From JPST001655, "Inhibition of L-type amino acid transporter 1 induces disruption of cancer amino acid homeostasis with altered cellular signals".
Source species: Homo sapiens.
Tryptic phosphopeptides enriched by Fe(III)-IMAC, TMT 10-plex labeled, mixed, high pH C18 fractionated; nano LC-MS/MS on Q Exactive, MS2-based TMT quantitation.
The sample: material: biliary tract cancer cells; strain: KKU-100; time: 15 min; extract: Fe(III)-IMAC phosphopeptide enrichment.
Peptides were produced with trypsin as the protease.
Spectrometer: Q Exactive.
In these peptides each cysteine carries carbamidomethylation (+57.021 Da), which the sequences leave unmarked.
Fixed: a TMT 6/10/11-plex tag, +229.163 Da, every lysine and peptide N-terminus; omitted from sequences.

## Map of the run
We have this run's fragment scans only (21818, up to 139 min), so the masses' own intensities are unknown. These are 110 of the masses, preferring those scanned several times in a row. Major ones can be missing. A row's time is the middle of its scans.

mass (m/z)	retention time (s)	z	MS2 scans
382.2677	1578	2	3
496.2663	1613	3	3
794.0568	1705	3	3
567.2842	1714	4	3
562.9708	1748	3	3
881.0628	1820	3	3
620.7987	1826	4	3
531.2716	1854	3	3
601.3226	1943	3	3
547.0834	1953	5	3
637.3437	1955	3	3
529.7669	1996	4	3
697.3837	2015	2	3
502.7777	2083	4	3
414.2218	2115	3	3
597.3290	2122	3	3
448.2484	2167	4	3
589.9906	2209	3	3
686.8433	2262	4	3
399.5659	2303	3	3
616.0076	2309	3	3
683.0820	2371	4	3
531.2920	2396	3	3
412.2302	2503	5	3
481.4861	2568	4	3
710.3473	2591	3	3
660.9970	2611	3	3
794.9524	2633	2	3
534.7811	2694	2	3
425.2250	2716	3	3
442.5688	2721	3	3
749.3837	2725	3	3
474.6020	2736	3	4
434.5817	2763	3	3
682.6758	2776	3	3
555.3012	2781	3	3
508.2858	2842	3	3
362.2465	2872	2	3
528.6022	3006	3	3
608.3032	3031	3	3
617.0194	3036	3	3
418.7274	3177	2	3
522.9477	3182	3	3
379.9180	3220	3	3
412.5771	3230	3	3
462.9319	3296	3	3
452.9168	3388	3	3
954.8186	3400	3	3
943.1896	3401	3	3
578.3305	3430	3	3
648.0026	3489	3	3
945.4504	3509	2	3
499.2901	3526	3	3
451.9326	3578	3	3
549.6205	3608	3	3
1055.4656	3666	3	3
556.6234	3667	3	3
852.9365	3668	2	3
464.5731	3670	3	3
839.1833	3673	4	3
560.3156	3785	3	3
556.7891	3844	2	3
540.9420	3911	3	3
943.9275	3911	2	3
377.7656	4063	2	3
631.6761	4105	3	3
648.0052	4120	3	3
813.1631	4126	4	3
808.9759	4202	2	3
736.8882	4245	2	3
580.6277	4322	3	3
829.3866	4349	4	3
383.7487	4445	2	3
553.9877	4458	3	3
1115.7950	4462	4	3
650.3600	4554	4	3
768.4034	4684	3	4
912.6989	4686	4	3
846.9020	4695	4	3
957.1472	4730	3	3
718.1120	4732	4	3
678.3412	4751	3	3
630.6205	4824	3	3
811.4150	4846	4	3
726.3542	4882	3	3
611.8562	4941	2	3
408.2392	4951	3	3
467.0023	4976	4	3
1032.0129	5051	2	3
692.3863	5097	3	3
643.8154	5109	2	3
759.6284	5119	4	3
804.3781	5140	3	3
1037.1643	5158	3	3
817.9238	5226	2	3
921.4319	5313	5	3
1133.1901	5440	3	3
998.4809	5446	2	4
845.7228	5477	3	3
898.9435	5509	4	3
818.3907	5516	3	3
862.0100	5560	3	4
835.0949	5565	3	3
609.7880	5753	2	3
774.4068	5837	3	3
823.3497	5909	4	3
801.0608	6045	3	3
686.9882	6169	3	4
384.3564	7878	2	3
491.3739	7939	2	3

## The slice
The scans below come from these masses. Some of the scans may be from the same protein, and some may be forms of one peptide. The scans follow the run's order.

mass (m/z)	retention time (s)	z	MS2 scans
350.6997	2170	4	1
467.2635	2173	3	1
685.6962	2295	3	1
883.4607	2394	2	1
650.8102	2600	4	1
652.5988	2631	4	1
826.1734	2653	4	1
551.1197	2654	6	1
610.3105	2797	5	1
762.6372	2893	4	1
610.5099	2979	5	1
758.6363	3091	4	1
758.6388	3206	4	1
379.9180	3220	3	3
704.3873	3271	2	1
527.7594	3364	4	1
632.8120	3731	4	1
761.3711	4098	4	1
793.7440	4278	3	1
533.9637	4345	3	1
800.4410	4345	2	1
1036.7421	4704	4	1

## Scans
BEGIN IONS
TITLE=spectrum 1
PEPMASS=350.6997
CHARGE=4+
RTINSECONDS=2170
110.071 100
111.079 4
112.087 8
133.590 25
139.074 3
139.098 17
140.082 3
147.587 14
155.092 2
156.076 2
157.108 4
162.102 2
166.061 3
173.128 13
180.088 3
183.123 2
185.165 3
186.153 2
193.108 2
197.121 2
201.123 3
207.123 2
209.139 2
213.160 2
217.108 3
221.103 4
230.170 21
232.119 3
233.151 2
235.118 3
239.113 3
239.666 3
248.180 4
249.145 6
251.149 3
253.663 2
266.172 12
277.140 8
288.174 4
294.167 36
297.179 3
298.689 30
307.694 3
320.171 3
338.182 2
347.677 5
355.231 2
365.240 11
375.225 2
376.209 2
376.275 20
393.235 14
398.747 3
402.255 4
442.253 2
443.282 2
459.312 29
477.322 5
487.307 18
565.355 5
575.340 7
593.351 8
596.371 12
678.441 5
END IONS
What each peak is: H immonium = 110.071, internal SL-CO = 173.128, internal SL = 201.123, intact tag = 230.170, y3+++ = 232.119, internal LH = 251.149, y3-H3PO4++ = 298.689, internal SLH-H2O = 320.171, internal SLH = 338.182, y3++ = 347.677, y4-H3PO4++ = 355.231, y1 = 376.275, y5-H3PO4++ = 398.747, y2-H3PO4 = 459.312, a3 = 565.355, b3-H2O = 575.340, b3 = 593.351, y3-H3PO4 = 596.371
Plausible peptides:
1) IYSLHT(+79.97)K, probability 0.90
2) YISLHT(+79.97)K, probability 0.05
These differ by one swap of neighbours.

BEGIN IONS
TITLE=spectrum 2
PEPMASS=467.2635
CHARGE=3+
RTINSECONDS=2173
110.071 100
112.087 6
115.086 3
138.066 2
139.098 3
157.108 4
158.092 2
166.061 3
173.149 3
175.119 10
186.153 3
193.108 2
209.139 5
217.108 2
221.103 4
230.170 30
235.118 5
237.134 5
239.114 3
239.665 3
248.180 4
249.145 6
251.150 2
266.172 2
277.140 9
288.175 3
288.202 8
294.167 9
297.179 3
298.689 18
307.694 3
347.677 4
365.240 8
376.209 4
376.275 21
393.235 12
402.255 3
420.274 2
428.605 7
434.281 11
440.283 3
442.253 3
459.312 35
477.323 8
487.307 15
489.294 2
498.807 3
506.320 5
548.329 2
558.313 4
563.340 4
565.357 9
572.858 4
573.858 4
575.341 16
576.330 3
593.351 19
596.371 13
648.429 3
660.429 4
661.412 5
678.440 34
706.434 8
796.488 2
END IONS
Same neutral mass as scan 1, at another charge and at about the same time. Recurring here: that scan's b3, y1 and y3++.
What each peak is: H immonium = 110.071, intact tag = 230.170, internal LH = 251.150, y3-H3PO4++ = 298.689, y3++ = 347.677, y1 = 376.275, y2-H3PO4 = 459.312, b2 = 506.320, a3 = 565.357, b3-H2O = 575.341, b3 = 593.351, y3-H3PO4 = 596.371, a4 = 678.440, b4 = 706.434, y5-H3PO4 = 796.488
Plausible peptides:
1) IYSLHT(+79.97)K, probability 0.95

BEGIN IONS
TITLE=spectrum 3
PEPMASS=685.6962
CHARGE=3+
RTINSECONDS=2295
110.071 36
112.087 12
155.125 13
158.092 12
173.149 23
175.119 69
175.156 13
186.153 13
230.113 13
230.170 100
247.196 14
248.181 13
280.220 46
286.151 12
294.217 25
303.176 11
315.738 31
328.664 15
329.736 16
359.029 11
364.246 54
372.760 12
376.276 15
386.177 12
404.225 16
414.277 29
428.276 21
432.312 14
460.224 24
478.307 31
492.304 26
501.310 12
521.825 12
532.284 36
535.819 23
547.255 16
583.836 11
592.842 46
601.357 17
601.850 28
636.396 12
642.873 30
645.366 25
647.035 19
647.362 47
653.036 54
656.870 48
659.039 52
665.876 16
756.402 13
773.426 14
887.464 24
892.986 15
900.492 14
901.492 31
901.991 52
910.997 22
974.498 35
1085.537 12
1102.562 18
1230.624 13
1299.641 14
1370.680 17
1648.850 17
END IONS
What each peak is: R-NH3 immonium = 112.087, y1-NH3 = 158.092, y1 = 175.119, internal QT = 230.113, intact tag = 230.170, y2-NH3 = 286.151, b1++ = 294.217, y2 = 303.176, b2++ = 329.736, b3-H3PO4++ = 364.246, y3 = 404.225, b4-H3PO4++ = 428.276, b5-H3PO4++ = 492.304, y4 = 532.284, b6-H3PO4++ = 535.819, b7-H3PO4++ = 592.842, y5 = 645.366, precursor-H3PO4+++ = 653.036, b8-H3PO4++ = 656.870, y6-NH3 = 756.402, y6 = 773.426, y7 = 887.464, y8 = 974.498, y9-NH3 = 1085.537, y9 = 1102.562, y10 = 1230.624, y11-H3PO4 = 1299.641, y12-H3PO4 = 1370.680
Plausible peptides:
1) KAS(+79.97)QQSNQIQTQR, probability 0.99

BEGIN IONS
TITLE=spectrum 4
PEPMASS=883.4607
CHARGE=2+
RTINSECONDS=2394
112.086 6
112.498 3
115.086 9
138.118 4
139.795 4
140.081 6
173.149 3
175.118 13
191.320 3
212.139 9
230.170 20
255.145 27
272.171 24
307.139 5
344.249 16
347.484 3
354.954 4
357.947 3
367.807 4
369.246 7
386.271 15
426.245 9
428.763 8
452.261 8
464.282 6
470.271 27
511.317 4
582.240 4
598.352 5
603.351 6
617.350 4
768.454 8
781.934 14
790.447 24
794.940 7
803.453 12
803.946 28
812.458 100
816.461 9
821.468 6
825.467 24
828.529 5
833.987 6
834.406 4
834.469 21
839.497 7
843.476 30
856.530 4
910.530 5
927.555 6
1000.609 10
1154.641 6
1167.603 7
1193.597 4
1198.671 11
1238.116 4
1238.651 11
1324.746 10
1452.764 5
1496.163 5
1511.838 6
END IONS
What each peak is: R-NH3 immonium = 112.086, y1 = 175.118, intact tag = 230.170, y2-NH3 = 255.145, y2 = 272.171, b1 = 386.271, b7++ = 428.763, y4-H2O = 452.261, b8++ = 464.282, y4 = 470.271, b3-NH3 = 511.317, b4-NH3 = 598.352, b6-NH3 = 768.454, precursor-H3PO4++ = 834.469, b7-NH3 = 839.497, b8-NH3 = 910.530, b8 = 927.555, b11-H3PO4 = 1198.671
Plausible peptides:
1) RAASVAAATTS(+79.97)PTPR, probability 0.80

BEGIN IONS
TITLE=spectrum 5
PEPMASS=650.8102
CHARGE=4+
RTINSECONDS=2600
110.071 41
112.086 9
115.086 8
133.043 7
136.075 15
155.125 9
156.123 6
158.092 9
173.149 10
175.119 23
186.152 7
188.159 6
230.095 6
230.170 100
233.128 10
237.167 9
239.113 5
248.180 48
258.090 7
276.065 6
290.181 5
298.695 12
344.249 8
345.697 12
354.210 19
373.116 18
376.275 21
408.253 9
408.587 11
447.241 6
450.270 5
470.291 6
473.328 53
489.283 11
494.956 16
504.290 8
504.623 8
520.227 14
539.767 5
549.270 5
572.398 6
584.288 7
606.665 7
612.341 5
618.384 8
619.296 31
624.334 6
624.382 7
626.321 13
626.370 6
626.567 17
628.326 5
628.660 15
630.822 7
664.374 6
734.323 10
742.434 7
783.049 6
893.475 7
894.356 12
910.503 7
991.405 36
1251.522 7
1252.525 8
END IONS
What each peak is: H immonium = 110.071, R-NH3 immonium = 112.086, C(cam) immonium = 133.043, Y immonium = 136.075, y1-NH3 = 158.092, y1 = 175.119, intact tag = 230.170, b4-H3PO4++ = 354.210, internal PCD = 373.116, b6-H3PO4++ = 447.241, b2-NH3 = 470.291, y4 = 520.227, internal KPY = 618.384, y5 = 619.296, b3 = 624.382, y6 = 734.323, b6-H3PO4 = 893.475, y7 = 894.356, y8 = 991.405, y10 = 1251.522, y10 13C = 1252.525
Plausible peptides:
1) RTHT(+79.97)GEKPYPCDVCGQR with an M+1 precursor, probability 0.95

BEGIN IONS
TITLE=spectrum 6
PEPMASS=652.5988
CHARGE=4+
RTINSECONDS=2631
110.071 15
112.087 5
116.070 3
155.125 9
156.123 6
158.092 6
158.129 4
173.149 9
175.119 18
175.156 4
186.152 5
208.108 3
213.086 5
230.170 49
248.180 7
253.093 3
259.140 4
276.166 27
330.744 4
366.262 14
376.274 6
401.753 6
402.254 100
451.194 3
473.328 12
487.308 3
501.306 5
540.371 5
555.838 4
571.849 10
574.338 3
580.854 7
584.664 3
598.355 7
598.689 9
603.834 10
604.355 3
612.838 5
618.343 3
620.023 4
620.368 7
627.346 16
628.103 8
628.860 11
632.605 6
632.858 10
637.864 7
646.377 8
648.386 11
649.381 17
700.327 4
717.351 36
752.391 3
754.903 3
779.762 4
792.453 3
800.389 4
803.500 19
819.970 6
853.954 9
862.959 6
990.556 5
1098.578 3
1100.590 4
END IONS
What each peak is: H immonium = 110.071, R-NH3 immonium = 112.087, y1-NH3 = 158.092, y1 = 175.119, internal DP = 213.086, intact tag = 230.170, internal HD = 253.093, y2-NH3 = 259.140, y2 = 276.166, b3++ = 402.254, internal DPTH = 451.194, b5++ = 501.306, b7-H2O++ = 618.343, b7++ = 627.346, precursor-H3PO4++++ = 628.103, y9-H3PO4++ = 628.860, y6-NH3 = 700.327, y6 = 717.351, y11-H3PO4++ = 754.903, y7-H3PO4 = 800.389, b3 = 803.500, y13-H3PO4++ = 853.954
Plausible peptides:
1) TKDPTHDVKT(+79.97)PNTETR, probability 0.90

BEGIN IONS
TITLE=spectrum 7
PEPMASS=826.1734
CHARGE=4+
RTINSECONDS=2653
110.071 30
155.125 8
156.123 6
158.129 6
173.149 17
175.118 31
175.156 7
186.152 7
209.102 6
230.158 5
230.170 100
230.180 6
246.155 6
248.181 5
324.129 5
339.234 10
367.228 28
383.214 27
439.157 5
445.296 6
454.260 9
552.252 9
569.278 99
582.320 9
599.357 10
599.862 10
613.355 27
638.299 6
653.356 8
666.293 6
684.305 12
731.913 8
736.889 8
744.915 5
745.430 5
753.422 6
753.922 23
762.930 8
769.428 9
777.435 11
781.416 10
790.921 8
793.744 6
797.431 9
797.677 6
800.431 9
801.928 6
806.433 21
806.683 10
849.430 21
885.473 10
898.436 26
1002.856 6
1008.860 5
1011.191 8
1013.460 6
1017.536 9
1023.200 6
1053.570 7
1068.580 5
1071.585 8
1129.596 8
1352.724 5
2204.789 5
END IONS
What each peak is: H immonium = 110.071, y1 = 175.118, internal HA = 209.102, intact tag = 230.170, y2 = 246.155, internal GEH = 324.129, a1 = 339.234, b1 = 367.228, y3 = 383.214, internal N(+0.98)GEH = 439.157, internal SK = 445.296, b2 = 454.260, y5-NH3 = 552.252, y5 = 569.278, b3 = 582.320, b7++ = 613.355, b4 = 653.356, y6-H2O = 666.293, y6 = 684.305, a5 = 753.422, b10-H2O++ = 753.922, b10++ = 762.930, b5 = 781.416, y8 = 898.436, y9 = 1013.460
Plausible peptides:
1) HSQAQSKPTTPEKT(+79.97)DLTN(+0.98)GEHAR, probability 0.90

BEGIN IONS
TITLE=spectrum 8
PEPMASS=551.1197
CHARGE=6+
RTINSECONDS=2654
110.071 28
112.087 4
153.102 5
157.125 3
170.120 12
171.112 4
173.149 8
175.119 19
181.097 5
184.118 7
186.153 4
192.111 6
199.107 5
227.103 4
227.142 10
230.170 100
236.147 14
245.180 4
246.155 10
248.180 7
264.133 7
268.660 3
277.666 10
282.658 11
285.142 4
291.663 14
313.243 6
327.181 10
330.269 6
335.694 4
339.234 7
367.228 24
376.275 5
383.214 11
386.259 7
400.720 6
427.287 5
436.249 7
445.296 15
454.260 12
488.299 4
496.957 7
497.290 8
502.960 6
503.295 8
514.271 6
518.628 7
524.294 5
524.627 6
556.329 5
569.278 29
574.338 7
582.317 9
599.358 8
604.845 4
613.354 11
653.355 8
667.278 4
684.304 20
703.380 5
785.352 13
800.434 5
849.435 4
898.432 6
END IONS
The same neutral mass as scan 7, at another charge and at about the same time. A modification may sit on another residue here, which would move the fragments between the two sites. Recurring here: that scan's b4, b7++, y1, y2, y3, y5, y6 and y8.
What each peak is: H immonium = 110.071, R-NH3 immonium = 112.087, internal TP-CO = 171.112, y1 = 175.119, internal TP-H2O = 181.097, b1++ = 184.118, y3++ = 192.111, internal TP = 199.107, internal PE = 227.103, intact tag = 230.170, y2 = 246.155, b3-H2O++ = 282.658, y5++ = 285.142, b3++ = 291.663, b4++ = 327.181, a1 = 339.234, b1 = 367.228, y3 = 383.214, internal SK-H2O = 427.287, b2-H2O = 436.249, internal SK = 445.296, b2 = 454.260, internal KTD-H2O = 556.329, y5 = 569.278, internal KTD = 574.338, b3 = 582.317, b7-NH3++ = 604.845, b7++ = 613.354, b4 = 653.355, y6-NH3 = 667.278, y6 = 684.304, internal EKTD = 703.380, y7 = 785.352, internal PEKTD = 800.434, y13++ = 849.435, y8 = 898.432
Plausible peptides:
1) HSQAQSKPT(+79.97)TPEKTDLTN(+0.98)GEHAR, probability 0.90

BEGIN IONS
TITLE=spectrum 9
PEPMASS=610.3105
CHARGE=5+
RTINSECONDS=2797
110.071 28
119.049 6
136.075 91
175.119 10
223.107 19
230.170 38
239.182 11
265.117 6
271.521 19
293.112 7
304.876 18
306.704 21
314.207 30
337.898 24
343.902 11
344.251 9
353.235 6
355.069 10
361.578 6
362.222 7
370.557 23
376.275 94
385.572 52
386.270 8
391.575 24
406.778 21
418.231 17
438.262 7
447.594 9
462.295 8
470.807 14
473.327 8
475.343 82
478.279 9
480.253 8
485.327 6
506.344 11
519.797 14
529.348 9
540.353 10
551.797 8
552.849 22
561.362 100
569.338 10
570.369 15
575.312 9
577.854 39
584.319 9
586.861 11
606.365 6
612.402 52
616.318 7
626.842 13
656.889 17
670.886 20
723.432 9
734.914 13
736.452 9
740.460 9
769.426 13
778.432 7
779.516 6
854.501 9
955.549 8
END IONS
What each peak is: H immonium = 110.071, Y immonium = 136.075, intact tag = 230.170, internal YE-CO = 265.117, internal YE = 293.112, y3++ = 306.704, y4-NH3++ = 362.222, y1 = 376.275, b1 = 386.270, b3-H3PO4++ = 406.778, b6+++ = 418.231, b4-H3PO4++ = 470.807, y2 = 475.343, y6++ = 478.279, b8+++ = 480.253, b4++ = 519.797, y7++ = 551.797, b6-H3PO4++ = 577.854, y8-CH4SO++ = 584.319, b7-H3PO4++ = 606.365, y3 = 612.402, y8++ = 616.318, b6++ = 626.842, b8-H3PO4++ = 670.886, y4-NH3 = 723.432, b10-H3PO4++ = 734.914, y4 = 740.460, b11-H3PO4++ = 778.432, y5 = 854.501, y6 = 955.549
Plausible peptides:
1) RKS(+79.97)QVN(+0.98)GEAGSYEM(+15.99)TNQHVK, probability 0.90

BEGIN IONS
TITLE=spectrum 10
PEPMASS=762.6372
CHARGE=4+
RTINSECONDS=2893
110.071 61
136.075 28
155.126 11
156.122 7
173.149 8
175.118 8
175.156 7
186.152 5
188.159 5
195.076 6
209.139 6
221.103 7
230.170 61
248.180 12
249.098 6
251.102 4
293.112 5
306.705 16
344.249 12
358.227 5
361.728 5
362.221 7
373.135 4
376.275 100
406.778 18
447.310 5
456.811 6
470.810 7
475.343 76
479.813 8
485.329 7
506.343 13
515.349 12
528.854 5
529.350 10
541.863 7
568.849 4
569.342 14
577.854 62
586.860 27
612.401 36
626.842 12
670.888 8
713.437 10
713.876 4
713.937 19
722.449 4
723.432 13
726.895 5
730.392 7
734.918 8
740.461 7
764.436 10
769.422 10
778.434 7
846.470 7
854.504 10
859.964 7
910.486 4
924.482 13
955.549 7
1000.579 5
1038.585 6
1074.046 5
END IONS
Same neutral mass as scan 9, at another charge, but 2 min later. A modification may sit on another residue here, which would move the fragments between the two sites. Recurring here: scan 9's y1, y2, y3, y3++, y4, y5 and y6.
What each peak is: H immonium = 110.071, Y immonium = 136.075, intact tag = 230.170, internal YE = 293.112, y3++ = 306.705, y4-NH3++ = 362.221, internal N(+0.98)GEA = 373.135, y1 = 376.275, b3-H2O++ = 406.778, b4-H2O++ = 470.810, y2 = 475.343, b4++ = 479.813, b5++ = 529.350, b6-H2O++ = 577.854, b6++ = 586.860, y3 = 612.401, b8-H2O++ = 670.888, y4-H2O = 722.449, y4-NH3 = 723.432, b10-H2O++ = 734.918, y4 = 740.461, b11-H3PO4++ = 778.434, y5 = 854.504, b12-H3PO4++ = 859.964, b13-H3PO4++ = 924.482, y6 = 955.549, y7-CH4SO = 1038.585
Plausible peptides:
1) RKSQVN(+0.98)GEAGS(+79.97)YEM(+15.99)TNQHVK, probability 0.90

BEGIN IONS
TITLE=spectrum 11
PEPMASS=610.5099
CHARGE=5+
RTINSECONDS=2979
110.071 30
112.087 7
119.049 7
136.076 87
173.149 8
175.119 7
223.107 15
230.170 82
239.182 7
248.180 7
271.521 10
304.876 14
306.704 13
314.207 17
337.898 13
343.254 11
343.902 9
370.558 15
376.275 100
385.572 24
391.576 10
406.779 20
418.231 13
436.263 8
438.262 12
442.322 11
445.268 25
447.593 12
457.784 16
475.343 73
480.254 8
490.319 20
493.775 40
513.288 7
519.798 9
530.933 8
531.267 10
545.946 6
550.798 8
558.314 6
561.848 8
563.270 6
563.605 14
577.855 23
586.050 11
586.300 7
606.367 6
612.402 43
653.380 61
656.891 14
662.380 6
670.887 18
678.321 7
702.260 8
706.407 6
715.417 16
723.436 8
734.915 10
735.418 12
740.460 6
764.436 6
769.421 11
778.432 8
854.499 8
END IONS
What each peak is: H immonium = 110.071, R-NH3 immonium = 112.087, Y immonium = 136.076, intact tag = 230.170, y3++ = 306.704, y1 = 376.275, b3-H3PO4++ = 406.779, b6+++ = 418.231, y2 = 475.343, b8+++ = 480.254, b4++ = 519.798, b6-H3PO4++ = 577.855, b7-H3PO4++ = 606.367, y3 = 612.402, b8-H3PO4++ = 670.887, b9-H3PO4++ = 706.407, y4-NH3 = 723.436, b10-H3PO4++ = 734.915, b10-H3PO4++ 13C = 735.418, y4 = 740.460, b11-H3PO4++ = 778.432, y5 = 854.499
Plausible peptides:
1) RKS(+79.97)QVN(+0.98)GEAGSYEM(+15.99)TNQHVK with an M+1 precursor, probability 0.90

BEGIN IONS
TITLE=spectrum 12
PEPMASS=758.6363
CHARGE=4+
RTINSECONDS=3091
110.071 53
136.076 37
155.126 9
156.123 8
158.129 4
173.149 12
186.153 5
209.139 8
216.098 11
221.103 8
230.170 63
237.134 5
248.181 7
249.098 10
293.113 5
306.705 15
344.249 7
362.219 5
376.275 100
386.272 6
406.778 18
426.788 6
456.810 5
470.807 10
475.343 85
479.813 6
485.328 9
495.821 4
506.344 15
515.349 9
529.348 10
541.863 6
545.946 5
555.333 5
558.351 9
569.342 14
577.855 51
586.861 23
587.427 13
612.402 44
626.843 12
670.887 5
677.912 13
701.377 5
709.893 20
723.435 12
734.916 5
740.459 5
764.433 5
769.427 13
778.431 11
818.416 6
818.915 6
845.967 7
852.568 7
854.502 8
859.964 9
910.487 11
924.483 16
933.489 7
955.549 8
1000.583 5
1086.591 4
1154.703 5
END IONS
Compared with scan 9, the neutral mass is about 16.00 Da lighter. Recurring here: scan 9's b1, y1, y2, y3, y3++, y4, y5 and y6.
What each peak is: H immonium = 110.071, Y immonium = 136.076, internal HV-CO = 209.139, internal SQ = 216.098, intact tag = 230.170, internal HV = 237.134, internal YE = 293.113, y3++ = 306.705, y4-NH3++ = 362.219, y1 = 376.275, b1 = 386.272, b3-H2O++ = 406.778, b4-H2O++ = 470.807, y2 = 475.343, b4++ = 479.813, b5++ = 529.348, b6-H2O++ = 577.855, b6++ = 586.861, y3 = 612.402, b8-H2O++ = 670.887, y4-NH3 = 723.435, b10-H2O++ = 734.916, y4 = 740.459, b11-H3PO4++ = 778.431, b11-H2O++ = 818.416, b11-NH3++ = 818.915, y5 = 854.502, b12-H3PO4++ = 859.964, b13-H3PO4++ = 924.483, y6 = 955.549, y7 = 1086.591, b6-H2O = 1154.703
Plausible peptides:
1) RKSQVN(+0.98)GEAGS(+79.97)YEMTNQHVK, probability 0.90

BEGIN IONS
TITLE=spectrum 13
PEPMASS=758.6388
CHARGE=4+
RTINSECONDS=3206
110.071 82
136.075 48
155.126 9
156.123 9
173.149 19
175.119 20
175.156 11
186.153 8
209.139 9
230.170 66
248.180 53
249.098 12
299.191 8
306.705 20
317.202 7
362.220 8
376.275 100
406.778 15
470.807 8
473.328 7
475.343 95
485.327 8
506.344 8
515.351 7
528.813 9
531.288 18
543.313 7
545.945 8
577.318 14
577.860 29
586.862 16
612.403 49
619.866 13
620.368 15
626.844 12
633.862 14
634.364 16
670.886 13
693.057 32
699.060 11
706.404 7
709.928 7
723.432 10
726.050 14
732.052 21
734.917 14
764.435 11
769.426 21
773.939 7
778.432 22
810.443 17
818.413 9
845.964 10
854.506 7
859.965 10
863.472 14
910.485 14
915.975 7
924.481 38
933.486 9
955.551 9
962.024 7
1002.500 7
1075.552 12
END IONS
Same precursor as scan 12, but 2 min later. A modification may sit on another residue here, which would move the fragments between the two sites. Shared peaks include scan 12's y1, y2, y3, y3++, y5 and y6.
What each peak is: H immonium = 110.071, Y immonium = 136.075, intact tag = 230.170, y3++ = 306.705, y4-NH3++ = 362.220, y1 = 376.275, b3-H3PO4++ = 406.778, b4-H3PO4++ = 470.807, y2 = 475.343, b6-H3PO4++ = 577.860, y3 = 612.403, b6++ = 626.844, b8-H3PO4++ = 670.886, b9-H3PO4++ = 706.404, y4-NH3 = 723.432, b10-H3PO4++ = 734.917, b11-H3PO4++ = 778.432, b11-H2O++ = 818.413, y5 = 854.506, b12-H3PO4++ = 859.965, b13-H3PO4++ = 924.481, y6 = 955.551
Plausible peptides:
1) RKS(+79.97)QVN(+0.98)GEAGSYEMTNQHVK, probability 0.90

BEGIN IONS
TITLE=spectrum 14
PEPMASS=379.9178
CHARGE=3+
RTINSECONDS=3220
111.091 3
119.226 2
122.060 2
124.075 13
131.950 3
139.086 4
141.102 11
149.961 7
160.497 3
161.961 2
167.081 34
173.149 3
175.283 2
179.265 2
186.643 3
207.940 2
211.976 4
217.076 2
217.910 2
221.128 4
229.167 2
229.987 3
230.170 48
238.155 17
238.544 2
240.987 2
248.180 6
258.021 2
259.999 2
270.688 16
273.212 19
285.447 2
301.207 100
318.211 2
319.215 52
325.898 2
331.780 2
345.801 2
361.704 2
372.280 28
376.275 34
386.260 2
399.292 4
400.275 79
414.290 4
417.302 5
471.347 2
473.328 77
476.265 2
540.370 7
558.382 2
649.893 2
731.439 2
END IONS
What each peak is: none
Plausible peptides: not identified

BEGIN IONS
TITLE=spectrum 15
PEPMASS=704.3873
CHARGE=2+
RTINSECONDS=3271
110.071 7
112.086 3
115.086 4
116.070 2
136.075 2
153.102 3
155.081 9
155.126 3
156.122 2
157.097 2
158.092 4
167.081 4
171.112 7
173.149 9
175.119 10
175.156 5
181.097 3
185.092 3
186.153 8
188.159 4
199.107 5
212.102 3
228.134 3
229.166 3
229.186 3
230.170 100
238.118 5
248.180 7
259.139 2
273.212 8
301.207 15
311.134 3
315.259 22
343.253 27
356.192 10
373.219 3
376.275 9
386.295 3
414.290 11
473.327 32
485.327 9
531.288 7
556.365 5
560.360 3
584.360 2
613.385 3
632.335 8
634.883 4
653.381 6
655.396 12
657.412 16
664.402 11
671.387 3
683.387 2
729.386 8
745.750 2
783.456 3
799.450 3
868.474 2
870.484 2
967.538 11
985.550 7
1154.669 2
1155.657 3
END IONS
What each peak is: intact tag = 230.170, a1 = 315.259, b1 = 343.253, y1 = 376.275, y2 = 473.327, a4 = 556.365, y3 = 560.360, b4 = 584.360, b5-H3PO4 = 653.381, precursor-H3PO4++ = 655.396, y4 = 657.412, y6-H3PO4 = 783.456, y7-H3PO4 = 870.484, y8-H3PO4 = 967.538
Plausible peptides:
1) LPSGS(+79.97)PSPK, probability 0.98

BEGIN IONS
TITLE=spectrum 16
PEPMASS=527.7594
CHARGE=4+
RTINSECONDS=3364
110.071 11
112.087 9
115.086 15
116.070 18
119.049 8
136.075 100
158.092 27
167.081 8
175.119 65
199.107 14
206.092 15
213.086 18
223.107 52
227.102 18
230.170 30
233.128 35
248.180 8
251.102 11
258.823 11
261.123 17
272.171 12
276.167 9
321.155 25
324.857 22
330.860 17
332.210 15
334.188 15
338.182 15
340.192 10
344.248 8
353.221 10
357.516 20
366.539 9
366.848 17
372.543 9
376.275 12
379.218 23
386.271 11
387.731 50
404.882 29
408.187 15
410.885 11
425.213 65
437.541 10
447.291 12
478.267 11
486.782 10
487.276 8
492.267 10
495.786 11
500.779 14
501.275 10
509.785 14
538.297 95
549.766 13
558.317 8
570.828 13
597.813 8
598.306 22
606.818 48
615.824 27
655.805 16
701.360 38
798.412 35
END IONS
What each peak is: R-NH3 immonium = 112.087, Y immonium = 136.075, y1-NH3 = 158.092, y1 = 175.119, internal PE-CO = 199.107, internal PD = 213.086, internal SY-CO = 223.107, internal PE = 227.102, intact tag = 230.170, internal PY-CO = 233.128, internal SY = 251.102, internal PY = 261.123, y2-NH3 = 321.155, y2 = 338.182, b3++ = 353.221, b6+++ = 366.848, b1 = 386.271, b4-H3PO4++ = 387.731, y3-NH3 = 408.187, y3 = 425.213, b8+++ = 437.541, b6-H3PO4++ = 500.779, y4 = 538.297, b6++ = 549.766, b8-H3PO4++ = 606.818, b8++ = 655.805, y5 = 701.360, y6 = 798.412
Plausible peptides:
1) RYRS(+79.97)PEPDPYLSYR, probability 0.99

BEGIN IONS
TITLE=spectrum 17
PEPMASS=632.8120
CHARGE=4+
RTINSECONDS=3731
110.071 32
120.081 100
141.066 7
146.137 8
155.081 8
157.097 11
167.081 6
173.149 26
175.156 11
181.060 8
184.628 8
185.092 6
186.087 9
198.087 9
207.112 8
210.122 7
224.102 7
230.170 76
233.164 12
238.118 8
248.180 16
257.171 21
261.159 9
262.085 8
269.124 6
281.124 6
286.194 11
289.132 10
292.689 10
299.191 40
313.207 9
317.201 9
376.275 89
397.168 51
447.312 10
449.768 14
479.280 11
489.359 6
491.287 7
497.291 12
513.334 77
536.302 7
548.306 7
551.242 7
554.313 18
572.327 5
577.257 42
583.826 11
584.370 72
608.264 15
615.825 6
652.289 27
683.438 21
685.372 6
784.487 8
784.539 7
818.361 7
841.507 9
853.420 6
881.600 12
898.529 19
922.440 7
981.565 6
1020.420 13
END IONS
What each peak is: none
Plausible peptides: not identified

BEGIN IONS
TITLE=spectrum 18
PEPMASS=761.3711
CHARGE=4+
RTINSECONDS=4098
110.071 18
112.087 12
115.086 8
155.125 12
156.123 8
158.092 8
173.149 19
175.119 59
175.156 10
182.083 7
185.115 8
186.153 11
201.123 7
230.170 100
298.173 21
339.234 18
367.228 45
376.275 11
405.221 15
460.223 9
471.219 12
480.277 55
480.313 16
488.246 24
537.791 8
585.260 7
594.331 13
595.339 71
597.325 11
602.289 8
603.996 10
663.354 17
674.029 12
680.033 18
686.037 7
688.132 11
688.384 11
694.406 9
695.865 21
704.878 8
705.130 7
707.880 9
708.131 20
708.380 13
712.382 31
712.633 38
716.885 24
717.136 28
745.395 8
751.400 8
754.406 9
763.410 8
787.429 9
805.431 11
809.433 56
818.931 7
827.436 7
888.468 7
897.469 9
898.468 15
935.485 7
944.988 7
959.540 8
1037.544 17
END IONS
What each peak is: H immonium = 110.071, R-NH3 immonium = 112.087, y1-NH3 = 158.092, y1 = 175.119, internal LS = 201.123, intact tag = 230.170, b3++ = 298.173, a1 = 339.234, b1 = 367.228, b5++ = 405.221, y4-NH3 = 471.219, y6++ = 480.277, b2 = 480.313, y4 = 488.246, y7++ = 537.791, y5-NH3 = 585.260, y8++ = 594.331, b3 = 595.339, b8++ = 597.325, y5 = 602.289, b4 = 694.406, b10-H3PO4++ = 695.865, b5 = 809.433, y6 = 959.540, b7 = 1037.544
Plausible peptides:
1) HLDVDLDRQS(+79.97)LSS(+79.97)IDKNPSER, probability 0.55
2) HLDVDLDRQS(+79.97)LS(+79.97)SIDKNPSER, probability 0.30
3) HLDVDLDRQSLS(+79.97)S(+79.97)IDKNPSER, probability 0.15
Localization is not certain.

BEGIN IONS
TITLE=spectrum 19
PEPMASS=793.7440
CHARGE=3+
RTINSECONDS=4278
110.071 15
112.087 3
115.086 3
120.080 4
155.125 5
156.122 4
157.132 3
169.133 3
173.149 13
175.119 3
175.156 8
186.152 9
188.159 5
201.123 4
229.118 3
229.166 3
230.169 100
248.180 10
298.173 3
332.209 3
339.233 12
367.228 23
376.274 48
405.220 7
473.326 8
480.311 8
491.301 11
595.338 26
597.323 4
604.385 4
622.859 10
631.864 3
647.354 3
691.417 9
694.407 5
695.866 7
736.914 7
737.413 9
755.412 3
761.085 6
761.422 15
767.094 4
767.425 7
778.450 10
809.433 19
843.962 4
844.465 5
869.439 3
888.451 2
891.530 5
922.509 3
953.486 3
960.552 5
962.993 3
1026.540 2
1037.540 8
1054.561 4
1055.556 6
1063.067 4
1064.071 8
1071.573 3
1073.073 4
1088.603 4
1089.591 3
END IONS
What each peak is: H immonium = 110.071, R-NH3 immonium = 112.087, internal LS = 201.123, internal LD = 229.118, intact tag = 230.169, b3++ = 298.173, a1 = 339.233, b1 = 367.228, y1 = 376.274, b5++ = 405.220, b2 = 480.311, y2 = 491.301, b3 = 595.338, b8++ = 597.323, y3 = 604.385, y9-H3PO4++ = 622.859, y4 = 691.417, b4 = 694.407, b10-H3PO4++ = 695.866, y11-H3PO4++ = 736.914, y11-H3PO4++ 13C = 737.413, precursor-H3PO4+++ = 761.085, y5-NH3 = 761.422, y5 = 778.450, b5 = 809.433, y13-H3PO4++ = 843.962, y13-H3PO4++ 13C = 844.465, y6 = 891.530, b6 = 922.509, b15-H3PO4++ = 953.486, y7-H3PO4 = 960.552, b7 = 1037.540, y8-H3PO4 = 1088.603
Plausible peptides:
1) HLDVDLDRQS(+79.97)LSSIDK, probability 0.90

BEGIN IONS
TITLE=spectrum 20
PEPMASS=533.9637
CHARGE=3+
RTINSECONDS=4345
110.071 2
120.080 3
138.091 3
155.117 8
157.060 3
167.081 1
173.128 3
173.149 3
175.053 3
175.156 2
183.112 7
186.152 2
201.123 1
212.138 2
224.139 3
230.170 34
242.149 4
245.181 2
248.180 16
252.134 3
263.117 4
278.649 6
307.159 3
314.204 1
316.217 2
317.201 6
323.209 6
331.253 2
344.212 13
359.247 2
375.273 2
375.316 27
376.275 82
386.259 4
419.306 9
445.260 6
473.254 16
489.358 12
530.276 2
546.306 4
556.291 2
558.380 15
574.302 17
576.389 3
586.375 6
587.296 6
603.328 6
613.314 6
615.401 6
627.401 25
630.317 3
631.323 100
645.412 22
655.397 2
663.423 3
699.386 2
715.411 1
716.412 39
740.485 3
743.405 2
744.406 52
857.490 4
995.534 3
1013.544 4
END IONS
What each peak is: internal SI-CO = 173.128, internal SI-H2O = 183.112, internal SI = 201.123, intact tag = 230.170, y2++ = 245.181, a1 = 316.217, y4-H3PO4++ = 323.209, b1 = 344.212, y1-NH3 = 359.247, y1 = 376.275, a2 = 445.260, b2 = 473.254, y2 = 489.358, a3 = 546.306, b3-H2O = 556.291, y3-H2O = 558.380, b3 = 574.302, y3 = 576.389, a4 = 603.328, b4-H2O = 613.314, b4 = 631.323, y4-H3PO4 = 645.412, a5 = 716.412, b5 = 744.406, b6 = 857.490, b8-H3PO4 = 1013.544
Plausible peptides:
1) NETGLLS(+79.97)SIK, probability 0.65
2) NETGLLSS(+79.97)IK, probability 0.35
Localization is not certain.

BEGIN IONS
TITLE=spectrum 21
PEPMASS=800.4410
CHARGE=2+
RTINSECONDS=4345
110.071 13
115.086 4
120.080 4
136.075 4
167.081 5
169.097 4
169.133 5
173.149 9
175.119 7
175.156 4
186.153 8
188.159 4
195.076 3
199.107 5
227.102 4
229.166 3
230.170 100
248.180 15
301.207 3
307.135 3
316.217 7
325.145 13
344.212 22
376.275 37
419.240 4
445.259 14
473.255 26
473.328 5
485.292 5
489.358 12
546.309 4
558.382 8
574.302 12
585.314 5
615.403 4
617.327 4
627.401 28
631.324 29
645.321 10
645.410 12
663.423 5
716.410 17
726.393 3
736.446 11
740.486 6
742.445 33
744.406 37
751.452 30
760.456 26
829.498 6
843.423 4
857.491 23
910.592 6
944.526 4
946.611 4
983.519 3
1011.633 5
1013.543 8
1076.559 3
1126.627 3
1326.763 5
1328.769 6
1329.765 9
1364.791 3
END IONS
What each peak is: intact tag = 230.170, a1 = 316.217, b1 = 344.212, y1 = 376.275, a2 = 445.259, b2 = 473.255, y2 = 489.358, a3 = 546.309, y3-H3PO4 = 558.382, b3 = 574.302, b4 = 631.324, y4-H3PO4 = 645.410, a5 = 716.410, b5-H2O = 726.393, b5 = 744.406, precursor-H3PO4++ = 751.452, a6 = 829.498, b6 = 857.491, b7 = 944.526, b8-H3PO4 = 1013.543, b9-H3PO4 = 1126.627
Plausible peptides:
1) NETGLLSS(+79.97)IK, probability 0.98

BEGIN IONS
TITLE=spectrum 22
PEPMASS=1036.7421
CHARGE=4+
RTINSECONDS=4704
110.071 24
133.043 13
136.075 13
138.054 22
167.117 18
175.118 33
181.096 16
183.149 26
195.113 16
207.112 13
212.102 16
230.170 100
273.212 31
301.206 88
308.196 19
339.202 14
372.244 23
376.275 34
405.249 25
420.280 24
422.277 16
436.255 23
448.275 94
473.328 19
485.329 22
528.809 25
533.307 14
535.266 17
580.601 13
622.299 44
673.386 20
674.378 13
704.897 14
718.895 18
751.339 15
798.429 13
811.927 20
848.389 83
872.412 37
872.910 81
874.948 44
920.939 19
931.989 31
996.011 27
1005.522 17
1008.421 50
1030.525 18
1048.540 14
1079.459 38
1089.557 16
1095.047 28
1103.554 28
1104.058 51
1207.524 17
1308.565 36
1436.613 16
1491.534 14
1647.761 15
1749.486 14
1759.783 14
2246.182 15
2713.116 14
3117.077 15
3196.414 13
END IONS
What each peak is: C(cam) immonium = 133.043, internal PP-CO = 167.117, y1 = 175.118, internal PP = 195.113, intact tag = 230.170, a1 = 273.212, b1 = 301.206, internal PPL = 308.196, internal PQL = 339.202, internal PPPL = 405.249, a2 = 420.280, internal PPLQ = 436.255, b2 = 448.275, b8++ = 528.809, internal PPPLQ = 533.307, y4 = 535.266, y5 = 622.299, b4 = 673.386, b12++ = 718.895, y6 = 751.339, b14++ = 811.927, y7 = 848.389, y15++ = 872.412, b16-H3PO4++ = 874.948, y16++ = 920.939, b18-H3PO4++ = 996.011, y8 = 1008.421, y9 = 1079.459, b20-H3PO4++ = 1103.554, b20-H3PO4++ 13C = 1104.058, y10 = 1207.524, y11 = 1308.565, y12 = 1436.613
Plausible peptides:
1) AFPQLGGRPGPEGEGS(+79.97)LESQPPPLQTQACPESSCLR, probability 0.99

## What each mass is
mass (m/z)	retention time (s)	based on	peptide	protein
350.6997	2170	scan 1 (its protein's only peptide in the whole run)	IYSLHT(+79.97)K	POT1 (rests on one peptide)
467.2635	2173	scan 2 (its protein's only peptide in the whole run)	IYSLHT(+79.97)K	POT1 (rests on one peptide)
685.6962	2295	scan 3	KAS(+79.97)QQSNQIQTQR	CTDSPL2
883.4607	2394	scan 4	RAASVAAATTS(+79.97)PTPR (uncertain)	ZNF652, if the peptide is right
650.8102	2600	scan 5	RTHT(+79.97)GEKPYPCDVCGQR with an M+1 precursor	ZNF652 (or a close relative)
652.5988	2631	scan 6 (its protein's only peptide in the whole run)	TKDPTHDVKT(+79.97)PNTETR	CKAP2 (rests on one peptide)
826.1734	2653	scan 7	HSQAQSKPTTPEKT(+79.97)DLTN(+0.98)GEHAR	ARFGEF2
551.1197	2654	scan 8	HSQAQSKPT(+79.97)TPEKTDLTN(+0.98)GEHAR	ARFGEF2
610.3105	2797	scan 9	RKS(+79.97)QVN(+0.98)GEAGSYEM(+15.99)TNQHVK	CTDSPL2
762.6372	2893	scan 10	RKSQVN(+0.98)GEAGS(+79.97)YEM(+15.99)TNQHVK	CTDSPL2
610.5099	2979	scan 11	RKS(+79.97)QVN(+0.98)GEAGSYEM(+15.99)TNQHVK with an M+1 precursor	CTDSPL2
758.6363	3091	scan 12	RKSQVN(+0.98)GEAGS(+79.97)YEMTNQHVK	CTDSPL2
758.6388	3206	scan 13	RKS(+79.97)QVN(+0.98)GEAGSYEMTNQHVK	CTDSPL2
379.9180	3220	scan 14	unknown	-
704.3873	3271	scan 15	LPSGS(+79.97)PSPK	USP36
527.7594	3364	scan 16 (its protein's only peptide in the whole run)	RYRS(+79.97)PEPDPYLSYR	CLK3 (rests on one peptide)
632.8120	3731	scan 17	unknown	-
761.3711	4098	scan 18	HLDVDLDRQS(+79.97)LSS(+79.97)IDKNPSER (site uncertain)	ARFGEF2
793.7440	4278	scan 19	HLDVDLDRQS(+79.97)LSSIDK	ARFGEF2
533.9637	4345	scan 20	NETGLLS(+79.97)SIK (site uncertain)	CTDSPL2
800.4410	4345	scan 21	NETGLLSS(+79.97)IK	CTDSPL2
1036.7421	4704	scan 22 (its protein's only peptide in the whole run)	AFPQLGGRPGPEGEGS(+79.97)LESQPPPLQTQACPESSCLR	HEXIM1 (rests on one peptide)

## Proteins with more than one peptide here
- Scans 3, 9, 10, 11, 12, 13, 20 and 21: 3 peptides of CTD small phosphatase-like protein 2 (CTDSPL2, Q05D32). These scans cover residues 7-19, 44-53 and 102-121 of its 466 residues.
- Scans 7, 8, 18 and 19: 3 peptides of Brefeldin A-inhibited guanine nucleotide-exchange protein 2 (ARFGEF2, Q9Y6D5). These scans cover residues 235-257 and 1502-1522 of its 1785 residues.